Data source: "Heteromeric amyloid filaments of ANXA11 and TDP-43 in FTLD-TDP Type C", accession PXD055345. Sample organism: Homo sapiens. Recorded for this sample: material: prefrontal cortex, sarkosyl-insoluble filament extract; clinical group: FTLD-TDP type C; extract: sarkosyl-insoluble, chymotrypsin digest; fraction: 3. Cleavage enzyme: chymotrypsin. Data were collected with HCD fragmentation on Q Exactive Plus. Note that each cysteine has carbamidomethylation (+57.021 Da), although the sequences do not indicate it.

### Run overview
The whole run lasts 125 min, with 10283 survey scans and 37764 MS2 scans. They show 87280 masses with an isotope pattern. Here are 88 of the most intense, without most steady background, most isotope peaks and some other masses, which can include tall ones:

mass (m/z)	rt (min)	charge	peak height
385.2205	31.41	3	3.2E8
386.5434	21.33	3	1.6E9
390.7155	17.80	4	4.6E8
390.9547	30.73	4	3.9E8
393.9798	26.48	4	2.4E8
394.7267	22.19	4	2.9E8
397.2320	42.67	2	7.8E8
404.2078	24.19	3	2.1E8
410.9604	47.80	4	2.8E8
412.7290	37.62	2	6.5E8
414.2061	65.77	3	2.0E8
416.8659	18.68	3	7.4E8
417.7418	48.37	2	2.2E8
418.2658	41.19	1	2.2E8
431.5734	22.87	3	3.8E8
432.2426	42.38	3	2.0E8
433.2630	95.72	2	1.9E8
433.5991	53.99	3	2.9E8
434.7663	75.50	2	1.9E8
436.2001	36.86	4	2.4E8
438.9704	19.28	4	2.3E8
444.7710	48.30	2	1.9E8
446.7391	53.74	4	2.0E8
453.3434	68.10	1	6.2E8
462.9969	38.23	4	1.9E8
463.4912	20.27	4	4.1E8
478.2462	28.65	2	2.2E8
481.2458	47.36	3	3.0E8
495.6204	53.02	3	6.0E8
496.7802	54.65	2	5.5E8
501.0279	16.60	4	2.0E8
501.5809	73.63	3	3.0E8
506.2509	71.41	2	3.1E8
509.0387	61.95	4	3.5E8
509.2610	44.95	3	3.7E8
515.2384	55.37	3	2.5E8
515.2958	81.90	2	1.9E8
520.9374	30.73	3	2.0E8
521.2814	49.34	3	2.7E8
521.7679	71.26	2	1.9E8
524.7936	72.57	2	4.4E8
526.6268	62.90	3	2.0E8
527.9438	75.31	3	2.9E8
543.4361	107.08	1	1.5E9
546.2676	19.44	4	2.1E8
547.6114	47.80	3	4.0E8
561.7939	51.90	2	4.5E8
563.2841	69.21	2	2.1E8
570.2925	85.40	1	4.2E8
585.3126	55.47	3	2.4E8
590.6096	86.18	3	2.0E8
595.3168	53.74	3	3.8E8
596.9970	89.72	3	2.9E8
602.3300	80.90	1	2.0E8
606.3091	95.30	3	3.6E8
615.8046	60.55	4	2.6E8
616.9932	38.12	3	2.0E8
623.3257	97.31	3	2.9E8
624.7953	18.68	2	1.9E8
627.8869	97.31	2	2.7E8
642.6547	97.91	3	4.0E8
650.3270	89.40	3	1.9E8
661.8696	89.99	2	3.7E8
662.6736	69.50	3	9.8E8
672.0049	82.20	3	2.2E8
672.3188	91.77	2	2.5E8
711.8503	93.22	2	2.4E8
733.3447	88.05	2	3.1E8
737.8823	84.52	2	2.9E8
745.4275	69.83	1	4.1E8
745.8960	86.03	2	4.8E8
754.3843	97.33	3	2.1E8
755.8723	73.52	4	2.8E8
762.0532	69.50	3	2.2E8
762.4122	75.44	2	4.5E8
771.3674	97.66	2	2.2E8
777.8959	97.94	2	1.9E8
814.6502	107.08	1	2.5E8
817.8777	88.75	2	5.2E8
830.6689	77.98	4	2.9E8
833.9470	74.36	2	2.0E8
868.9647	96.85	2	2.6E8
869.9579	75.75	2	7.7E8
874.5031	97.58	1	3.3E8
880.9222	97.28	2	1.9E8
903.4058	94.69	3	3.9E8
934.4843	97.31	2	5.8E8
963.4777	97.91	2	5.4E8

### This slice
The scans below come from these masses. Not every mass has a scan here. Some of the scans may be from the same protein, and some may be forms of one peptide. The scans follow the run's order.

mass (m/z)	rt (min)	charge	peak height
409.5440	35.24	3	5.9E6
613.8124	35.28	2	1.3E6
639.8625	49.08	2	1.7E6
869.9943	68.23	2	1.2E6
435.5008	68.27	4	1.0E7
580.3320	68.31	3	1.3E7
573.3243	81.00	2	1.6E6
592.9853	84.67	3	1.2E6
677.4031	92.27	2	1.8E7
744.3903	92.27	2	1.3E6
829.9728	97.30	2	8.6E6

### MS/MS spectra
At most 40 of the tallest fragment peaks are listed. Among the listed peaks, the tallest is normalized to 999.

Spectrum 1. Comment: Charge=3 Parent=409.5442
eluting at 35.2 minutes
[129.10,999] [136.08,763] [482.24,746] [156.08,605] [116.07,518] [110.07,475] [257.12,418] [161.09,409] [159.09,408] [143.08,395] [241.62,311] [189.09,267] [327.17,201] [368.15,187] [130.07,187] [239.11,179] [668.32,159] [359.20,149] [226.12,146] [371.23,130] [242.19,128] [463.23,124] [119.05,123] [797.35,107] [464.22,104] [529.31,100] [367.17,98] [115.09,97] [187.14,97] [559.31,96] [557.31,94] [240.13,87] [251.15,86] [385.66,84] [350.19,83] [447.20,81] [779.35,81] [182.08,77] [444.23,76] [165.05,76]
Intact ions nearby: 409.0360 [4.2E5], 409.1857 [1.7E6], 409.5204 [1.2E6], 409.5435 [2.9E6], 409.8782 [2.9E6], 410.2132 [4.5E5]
Candidate: STLKEWPQTH
Probability: 0.99
Identified fragments:
[129.10,999][?] [136.08,763][?] [482.24,746][y4+] [156.08,605][y1+] [116.07,518][?] [110.07,475][H immonium] [257.12,418][y2+] [161.09,409][a2+] [159.09,408][W immonium] [143.08,395][?] [241.62,311][y4++] [189.09,267][b2+] [327.17,201][internal PQT] [368.15,187][y3-NH3+] [130.07,187][?] [239.11,179][y2-H2O+] [668.32,159][y5+] [359.20,149][?] [226.12,146][internal PQ] [371.23,130][internal LKE] [242.19,128][internal LK] [463.23,124][y7++] [119.05,123][?] [797.35,107][y6+] [464.22,104][y4-H2O+] [529.31,100][?] [367.17,98][y3-H2O+] [115.09,97][?] [187.14,97][?] [559.31,96][b5+] [557.31,94][internal LKEW] [240.13,87][?] [251.15,86][?] [385.66,84][?] [350.19,83][?] [447.20,81][?] [779.35,81][y6-H2O+] [182.08,77][?] [444.23,76][internal KEW] [165.05,76][?]

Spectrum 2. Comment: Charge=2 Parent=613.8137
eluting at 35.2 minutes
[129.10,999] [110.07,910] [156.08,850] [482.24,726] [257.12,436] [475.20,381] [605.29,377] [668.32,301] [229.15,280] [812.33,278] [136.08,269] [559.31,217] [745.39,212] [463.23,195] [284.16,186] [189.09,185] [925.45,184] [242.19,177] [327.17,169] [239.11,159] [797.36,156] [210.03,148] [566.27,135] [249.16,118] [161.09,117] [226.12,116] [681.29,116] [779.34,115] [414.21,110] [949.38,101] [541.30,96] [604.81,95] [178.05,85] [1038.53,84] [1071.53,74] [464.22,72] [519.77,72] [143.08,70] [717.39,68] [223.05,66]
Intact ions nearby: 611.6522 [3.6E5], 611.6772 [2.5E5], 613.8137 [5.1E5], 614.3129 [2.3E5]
Same neutral mass as scan 1, at another charge and at about the same time. Recurring here: scan 1's b2+, b5+, y1+, y2+, y4+, y5+, y6+ and y7++.
Candidate: STLKEWPQTH
Probability: 0.99
Identified fragments:
[129.10,999][?] [110.07,910][H immonium] [156.08,850][y1+] [482.24,726][y4+] [257.12,436][y2+] [475.20,381][?] [605.29,377][prec-NH3++] [668.32,301][y5+] [229.15,280][?] [812.33,278][?] [136.08,269][?] [559.31,217][b5+] [745.39,212][b6+] [463.23,195][y7++] [284.16,186][b3-H2O+] [189.09,185][b2+] [925.45,184][y7+] [242.19,177][internal LK] [327.17,169][internal PQT] [239.11,159][y2-H2O+] [797.36,156][y6+] [210.03,148][?] [566.27,135][?] [249.16,118][?] [161.09,117][a2+] [226.12,116][internal PQ] [681.29,116][?] [779.34,115][y6-H2O+] [414.21,110][?] [949.38,101][?] [541.30,96][b5-H2O+] [604.81,95][prec-H2O++] [178.05,85][?] [1038.53,84][y8+] [1071.53,74][?] [464.22,72][y4-H2O+] [519.77,72][y8++] [143.08,70][?] [717.39,68][a6+] [223.05,66][?]

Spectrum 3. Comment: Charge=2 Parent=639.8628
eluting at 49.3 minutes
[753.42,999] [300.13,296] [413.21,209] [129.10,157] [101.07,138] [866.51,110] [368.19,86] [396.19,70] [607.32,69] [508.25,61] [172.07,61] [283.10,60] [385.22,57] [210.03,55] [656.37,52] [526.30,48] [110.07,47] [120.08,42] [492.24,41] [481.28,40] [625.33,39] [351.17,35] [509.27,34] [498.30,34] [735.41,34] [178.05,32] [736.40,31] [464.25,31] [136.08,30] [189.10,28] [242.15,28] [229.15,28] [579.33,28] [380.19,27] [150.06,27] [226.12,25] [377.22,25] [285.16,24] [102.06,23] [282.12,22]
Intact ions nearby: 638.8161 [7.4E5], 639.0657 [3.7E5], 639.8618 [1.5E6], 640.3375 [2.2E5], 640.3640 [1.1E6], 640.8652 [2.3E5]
Candidate: GNQLIPPNAQVK
Probability: 0.90
Identified fragments:
[753.42,999][y7+] [300.13,296][b3+] [413.21,209][b4+] [129.10,157][y1-H2O+] [101.07,138][Q immonium] [866.51,110][y8+] [368.19,86][?] [396.19,70][b4-NH3+] [607.32,69][internal PPNAQV] [508.25,61][?] [172.07,61][b2+] [283.10,60][b3-NH3+] [385.22,57][a4+] [210.03,55][?] [656.37,52][y6+] [526.30,48][b5+] [110.07,47][?] [120.08,42][?] [492.24,41][?] [481.28,40][?] [625.33,39][?] [351.17,35][?] [509.27,34][b5-NH3+] [498.30,34][a5+] [735.41,34][?] [178.05,32][?] [736.40,31][y7-NH3+] [464.25,31][?] [136.08,30][?] [189.10,28][?] [242.15,28][internal QL] [229.15,28][y2-NH3+] [579.33,28][?] [380.19,27][internal PPNA] [150.06,27][?] [226.12,25][?] [377.22,25][y7++] [285.16,24][?] [102.06,23][?] [282.12,22][b3-H2O+]

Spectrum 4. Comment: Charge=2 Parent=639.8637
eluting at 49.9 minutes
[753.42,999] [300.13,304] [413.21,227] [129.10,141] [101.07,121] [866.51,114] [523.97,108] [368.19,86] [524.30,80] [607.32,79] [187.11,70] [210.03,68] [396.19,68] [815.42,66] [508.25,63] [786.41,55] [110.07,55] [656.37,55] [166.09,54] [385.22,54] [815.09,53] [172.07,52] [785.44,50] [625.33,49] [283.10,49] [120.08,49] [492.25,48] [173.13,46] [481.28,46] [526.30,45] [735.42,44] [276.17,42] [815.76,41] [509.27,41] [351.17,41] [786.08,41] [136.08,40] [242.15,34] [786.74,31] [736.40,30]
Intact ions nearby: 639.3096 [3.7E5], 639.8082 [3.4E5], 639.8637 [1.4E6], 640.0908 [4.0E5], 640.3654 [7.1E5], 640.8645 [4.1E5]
Same precursor as scan 3. The peaks in common include that scan's b2+, b3+, b4+, b5+, y6+, y7+ and y8+.
Candidate: GNQLIPPNAQVK
Probability: 0.90
Identified fragments:
[753.42,999][y7+] [300.13,304][b3+] [413.21,227][b4+] [129.10,141][y1-H2O+] [101.07,121][Q immonium] [866.51,114][y8+] [523.97,108][?] [368.19,86][?] [524.30,80][?] [607.32,79][internal PPNAQV] [187.11,70][?] [210.03,68][?] [396.19,68][b4-NH3+] [815.42,66][?] [508.25,63][?] [786.41,55][?] [110.07,55][?] [656.37,55][y6+] [166.09,54][?] [385.22,54][a4+] [815.09,53][?] [172.07,52][b2+] [785.44,50][?] [625.33,49][?] [283.10,49][b3-NH3+] [120.08,49][?] [492.25,48][?] [173.13,46][?] [481.28,46][?] [526.30,45][b5+] [735.42,44][?] [276.17,42][?] [815.76,41][?] [509.27,41][b5-NH3+] [351.17,41][?] [786.08,41][?] [136.08,40][?] [242.15,34][internal QL] [786.74,31][?] [736.40,30][y7-NH3+]

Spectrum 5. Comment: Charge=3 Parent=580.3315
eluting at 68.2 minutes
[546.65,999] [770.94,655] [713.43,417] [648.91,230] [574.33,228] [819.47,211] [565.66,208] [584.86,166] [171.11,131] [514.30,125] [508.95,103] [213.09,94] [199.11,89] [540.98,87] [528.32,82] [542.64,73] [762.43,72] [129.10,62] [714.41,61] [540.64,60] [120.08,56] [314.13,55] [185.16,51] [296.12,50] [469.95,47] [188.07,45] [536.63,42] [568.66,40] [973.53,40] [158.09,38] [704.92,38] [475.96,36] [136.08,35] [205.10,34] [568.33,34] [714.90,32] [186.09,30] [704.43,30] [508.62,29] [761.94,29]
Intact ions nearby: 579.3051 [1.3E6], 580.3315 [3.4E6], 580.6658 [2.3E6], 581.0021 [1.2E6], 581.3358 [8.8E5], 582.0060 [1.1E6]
Candidate: TPDEKLRLQQLREL
Probability: 0.90
Identified fragments:
[546.65,999][y13+++] [770.94,655][y12++] [713.43,417][y11++] [648.91,230][y10++] [574.33,228][prec-H2O+++] [819.47,211][y13++] [565.66,208][?] [584.86,166][y9++] [171.11,131][a2+] [514.30,125][y12+++] [508.95,103][?] [213.09,94][internal PD] [199.11,89][b2+] [540.98,87][?] [528.32,82][y8++] [542.64,73][?] [762.43,72][y12-NH3++] [129.10,62][?] [714.41,61][?] [540.64,60][?] [120.08,56][?] [314.13,55][b3+] [185.16,51][?] [296.12,50][b3-H2O+] [469.95,47][?] [188.07,45][?] [536.63,42][?] [568.66,40][?] [973.53,40][?] [158.09,38][?] [704.92,38][y11-NH3++] [475.96,36][y11+++] [136.08,35][?] [205.10,34][?] [568.33,34][?] [714.90,32][?] [186.09,30][?] [704.43,30][y11-H2O++] [508.62,29][?] [761.94,29][y12-H2O++]

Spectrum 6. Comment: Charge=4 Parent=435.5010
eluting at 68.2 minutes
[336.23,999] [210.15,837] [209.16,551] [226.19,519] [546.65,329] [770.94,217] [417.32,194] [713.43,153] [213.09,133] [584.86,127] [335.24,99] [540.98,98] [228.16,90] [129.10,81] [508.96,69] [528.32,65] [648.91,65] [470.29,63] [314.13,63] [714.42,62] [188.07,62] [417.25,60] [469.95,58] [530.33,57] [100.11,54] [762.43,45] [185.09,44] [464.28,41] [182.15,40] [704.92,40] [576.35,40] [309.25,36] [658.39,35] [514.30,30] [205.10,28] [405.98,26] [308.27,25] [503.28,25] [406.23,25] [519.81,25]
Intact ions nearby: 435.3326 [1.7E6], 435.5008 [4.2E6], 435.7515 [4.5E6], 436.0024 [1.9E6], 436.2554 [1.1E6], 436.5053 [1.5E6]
The same neutral mass as scan 5, at another charge and at about the same time. Shared peaks include that scan's b3+, y8++, y9++, y10++, y11++, y12++, y12+++ and y13+++.
Candidate: TPDEKLRLQQLREL
Probability: 0.99
Identified fragments:
[336.23,999][?] [210.15,837][?] [209.16,551][?] [226.19,519][?] [546.65,329][y13+++] [770.94,217][y12++] [417.32,194][?] [713.43,153][y11++] [213.09,133][?] [584.86,127][y9++] [335.24,99][?] [540.98,98][?] [228.16,90][?] [129.10,81][?] [508.96,69][?] [528.32,65][y8++] [648.91,65][y10++] [470.29,63][?] [314.13,63][b3+] [714.42,62][?] [188.07,62][?] [417.25,60][y3+] [469.95,58][?] [530.33,57][y4+] [100.11,54][?] [762.43,45][y12-NH3++] [185.09,44][?] [464.28,41][?] [182.15,40][?] [704.92,40][y11-NH3++] [576.35,40][y9-NH3++] [309.25,36][?] [658.39,35][y5+] [514.30,30][y12+++] [205.10,28][?] [405.98,26][?] [308.27,25][?] [503.28,25][?] [406.23,25][?] [519.81,25][y8-NH3++]

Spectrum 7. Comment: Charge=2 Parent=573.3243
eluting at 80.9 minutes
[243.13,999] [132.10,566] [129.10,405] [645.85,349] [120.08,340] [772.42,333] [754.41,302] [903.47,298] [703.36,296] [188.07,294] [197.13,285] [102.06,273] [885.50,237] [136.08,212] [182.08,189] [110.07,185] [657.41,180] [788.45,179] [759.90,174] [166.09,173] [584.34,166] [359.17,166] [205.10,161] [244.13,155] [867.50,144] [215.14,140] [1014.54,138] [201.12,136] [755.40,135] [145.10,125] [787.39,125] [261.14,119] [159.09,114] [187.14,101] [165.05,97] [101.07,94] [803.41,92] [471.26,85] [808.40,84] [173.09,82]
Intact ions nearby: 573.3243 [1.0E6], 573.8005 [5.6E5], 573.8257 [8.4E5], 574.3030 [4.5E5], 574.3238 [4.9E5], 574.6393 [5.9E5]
Candidate: KDVQLSTIEL
Probability: 0.99
Identified fragments:
[243.13,999][y2-H2O+] [132.10,566][y1+] [129.10,405][?] [645.85,349][?] [120.08,340][?] [772.42,333][b7+] [754.41,302][b7-H2O+] [903.47,298][?] [703.36,296][?] [188.07,294][?] [197.13,285][?] [102.06,273][E immonium] [885.50,237][b8+] [136.08,212][?] [182.08,189][?] [110.07,185][?] [657.41,180][?] [788.45,179][?] [759.90,174][?] [166.09,173][?] [584.34,166][b5+] [359.17,166][?] [205.10,161][?] [244.13,155][b2+] [867.50,144][b8-H2O+] [215.14,140][?] [1014.54,138][b9+] [201.12,136][?] [755.40,135][b7-NH3+] [145.10,125][?] [787.39,125][?] [261.14,119][y2+] [159.09,114][?] [187.14,101][?] [165.05,97][?] [101.07,94][Q immonium] [803.41,92][?] [471.26,85][b4+] [808.40,84][?] [173.09,82][?]

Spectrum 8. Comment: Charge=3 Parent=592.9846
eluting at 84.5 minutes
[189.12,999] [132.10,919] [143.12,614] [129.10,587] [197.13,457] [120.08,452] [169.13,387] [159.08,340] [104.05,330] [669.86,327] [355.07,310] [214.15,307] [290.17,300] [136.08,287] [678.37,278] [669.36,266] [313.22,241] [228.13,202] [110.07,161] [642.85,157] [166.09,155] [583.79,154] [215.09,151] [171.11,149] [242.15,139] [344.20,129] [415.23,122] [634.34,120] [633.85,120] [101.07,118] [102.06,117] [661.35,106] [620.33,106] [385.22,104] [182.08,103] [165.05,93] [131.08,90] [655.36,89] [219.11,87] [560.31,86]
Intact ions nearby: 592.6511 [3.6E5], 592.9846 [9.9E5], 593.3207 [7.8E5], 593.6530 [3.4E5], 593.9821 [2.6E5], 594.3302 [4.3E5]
Candidate: QIKGEKEQPVFAMTGL as its M+1 isotope
Probability: 0.90
Identified fragments:
[189.12,999][y2+] [132.10,919][y1+] [143.12,614][?] [129.10,587][?] [197.13,457][internal PV] [120.08,452][F immonium] [169.13,387][internal PV-CO] [159.08,340][internal TG] [104.05,330][M immonium] [669.86,327][b12-NH3++] [355.07,310][?] [214.15,307][a2+] [290.17,300][y3+] [136.08,287][?] [678.37,278][b12++] [669.36,266][b12-H2O++] [313.22,241][?] [228.13,202][?] [110.07,161][?] [642.85,157][b11++] [166.09,155][?] [583.79,154][?] [215.09,151][?] [171.11,149][y2-H2O+] [242.15,139][b2+] [344.20,129][internal PVF] [415.23,122][internal PVFA] [634.34,120][b11-NH3++] [633.85,120][b11-H2O++] [101.07,118][a1+] [102.06,117][E immonium] [661.35,106][?] [620.33,106][?] [385.22,104][?] [182.08,103][?] [165.05,93][?] [131.08,90][internal TG-CO] [655.36,89][?] [219.11,87][internal FA] [560.31,86][b10-H2O++]

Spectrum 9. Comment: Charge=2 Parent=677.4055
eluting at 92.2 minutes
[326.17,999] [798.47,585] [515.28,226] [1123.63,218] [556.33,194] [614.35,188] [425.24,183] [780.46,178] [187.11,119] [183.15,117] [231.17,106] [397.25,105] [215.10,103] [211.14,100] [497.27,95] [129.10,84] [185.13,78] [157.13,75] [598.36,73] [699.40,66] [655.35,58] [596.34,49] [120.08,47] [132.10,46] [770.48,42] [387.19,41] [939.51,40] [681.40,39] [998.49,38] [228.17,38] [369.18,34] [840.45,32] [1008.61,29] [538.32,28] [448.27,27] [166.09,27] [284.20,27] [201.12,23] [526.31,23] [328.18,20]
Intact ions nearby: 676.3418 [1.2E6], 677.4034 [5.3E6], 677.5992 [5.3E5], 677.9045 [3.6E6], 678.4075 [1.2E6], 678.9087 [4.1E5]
Candidate: AIVKGETVPLDVL
Probability: 0.99
Identified fragments:
[326.17,999][internal PLD] [798.47,585][b8+] [515.28,226][?] [1123.63,218][b11+] [556.33,194][y5+] [614.35,188][?] [425.24,183][internal VPLD] [780.46,178][b8-H2O+] [187.11,119][?] [183.15,117][?] [231.17,106][y2+] [397.25,105][?] [215.10,103][?] [211.14,100][?] [497.27,95][?] [129.10,84][?] [185.13,78][b2+] [157.13,75][a2+] [598.36,73][b6+] [699.40,66][b7+] [655.35,58][?] [596.34,49][?] [120.08,47][?] [132.10,46][y1+] [770.48,42][a8+] [387.19,41][internal GETV] [939.51,40][?] [681.40,39][b7-H2O+] [998.49,38][?] [228.17,38][?] [369.18,34][?] [840.45,32][?] [1008.61,29][b10+] [538.32,28][y5-H2O+] [448.27,27][b9++] [166.09,27][?] [284.20,27][b3+] [201.12,23][?] [526.31,23][?] [328.18,20][y3-H2O+]

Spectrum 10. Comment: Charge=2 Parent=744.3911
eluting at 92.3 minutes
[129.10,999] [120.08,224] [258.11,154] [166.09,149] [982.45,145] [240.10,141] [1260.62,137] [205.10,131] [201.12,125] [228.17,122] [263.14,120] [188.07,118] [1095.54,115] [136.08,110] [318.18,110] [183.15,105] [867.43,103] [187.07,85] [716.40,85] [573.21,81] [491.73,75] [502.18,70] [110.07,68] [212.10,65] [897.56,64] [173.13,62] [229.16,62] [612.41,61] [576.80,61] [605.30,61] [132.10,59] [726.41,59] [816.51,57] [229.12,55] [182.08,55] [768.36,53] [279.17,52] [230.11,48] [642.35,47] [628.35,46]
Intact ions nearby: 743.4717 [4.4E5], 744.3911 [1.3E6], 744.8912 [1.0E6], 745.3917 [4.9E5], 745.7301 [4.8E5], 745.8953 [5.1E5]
Candidate: [+42.0106]-GSAEDAVKEKLLW
Probability: 0.99
Identified fragments:
[129.10,999][?] [120.08,224][?] [258.11,154][b3+] [166.09,149][?] [982.45,145][?] [240.10,141][b3-H2O+] [1260.62,137][?] [205.10,131][y1+] [201.12,125][?] [228.17,122][?] [263.14,120][?] [188.07,118][?] [1095.54,115][?] [136.08,110][?] [318.18,110][y2+] [183.15,105][?] [867.43,103][?] [187.07,85][b2+] [716.40,85][?] [573.21,81][b6+] [491.73,75][?] [502.18,70][b5+] [110.07,68][?] [212.10,65][?] [897.56,64][y7-H2O+] [173.13,62][?] [229.16,62][?] [612.41,61][?] [576.80,61][b11-H2O++] [605.30,61][?] [132.10,59][?] [726.41,59][?] [816.51,57][?] [229.12,55][?] [182.08,55][?] [768.36,53][?] [279.17,52][?] [230.11,48][a3+] [642.35,47][b12++] [628.35,46][?]

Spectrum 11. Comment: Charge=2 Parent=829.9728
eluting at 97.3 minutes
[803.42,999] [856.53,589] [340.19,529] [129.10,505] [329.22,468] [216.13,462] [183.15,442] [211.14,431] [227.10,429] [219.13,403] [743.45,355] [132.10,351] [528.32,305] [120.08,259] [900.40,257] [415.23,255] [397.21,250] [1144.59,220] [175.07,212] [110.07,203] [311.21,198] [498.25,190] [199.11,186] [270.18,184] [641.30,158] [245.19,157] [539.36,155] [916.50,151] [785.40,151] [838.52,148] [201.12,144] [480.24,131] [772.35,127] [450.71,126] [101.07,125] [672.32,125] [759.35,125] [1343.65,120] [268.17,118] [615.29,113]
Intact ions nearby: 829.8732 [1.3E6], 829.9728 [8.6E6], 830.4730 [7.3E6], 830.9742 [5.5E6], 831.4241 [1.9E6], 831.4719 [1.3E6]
Candidate: SKIPIGFIPLGETSSL
Probability: 0.90
Identified fragments:
[803.42,999][y8+] [856.53,589][b8+] [340.19,529][?] [129.10,505][?] [329.22,468][b3+] [216.13,462][b2+] [183.15,442][internal IP-CO] [211.14,431][internal IP] [227.10,429][?] [219.13,403][y2+] [743.45,355][b7+] [132.10,351][y1+] [528.32,305][internal PIGFI] [120.08,259][F immonium] [900.40,257][?] [415.23,255][internal PIGF] [397.21,250][internal PLGE] [1144.59,220][?] [175.07,212][internal SS] [110.07,203][?] [311.21,198][b3-H2O+] [498.25,190][internal PLGET] [199.11,186][b2-NH3+] [270.18,184][?] [641.30,158][?] [245.19,157][?] [539.36,155][b5+] [916.50,151][y9+] [785.40,151][y8-H2O+] [838.52,148][b8-H2O+] [201.12,144][y2-H2O+] [480.24,131][?] [772.35,127][?] [450.71,126][?] [101.07,125][?] [672.32,125][?] [759.35,125][?] [1343.65,120][?] [268.17,118][internal PIG] [615.29,113][?]

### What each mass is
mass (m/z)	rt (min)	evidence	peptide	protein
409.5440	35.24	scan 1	STLKEWPQTH	AGK
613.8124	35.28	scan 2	STLKEWPQTH	AGK
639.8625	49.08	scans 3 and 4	GNQLIPPNAQVK	AGK
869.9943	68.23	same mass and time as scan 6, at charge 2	TPDEKLRLQQLREL	NDUFB6
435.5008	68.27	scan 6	TPDEKLRLQQLREL	NDUFB6
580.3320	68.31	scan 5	TPDEKLRLQQLREL	NDUFB6
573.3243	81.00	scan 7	KDVQLSTIEL	AGK
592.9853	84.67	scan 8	QIKGEKEQPVFAMTGL as its M+1 isotope	AGK
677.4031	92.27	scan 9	AIVKGETVPLDVL	AGK
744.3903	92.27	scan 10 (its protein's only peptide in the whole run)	[+42.0106]-GSAEDAVKEKLLW	SGSM2 (rests on one peptide)
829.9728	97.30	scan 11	SKIPIGFIPLGETSSL	AGK

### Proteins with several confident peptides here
- Scans 1, 2, 3, 4, 7, 8, 9 and 11: 6 peptides of Acylglycerol kinase, mitochondrial (AGK, Q53H12). These scans cover residues 50-61, 145-160, 181-209, 239-248 and 304-313 of its 422 residues.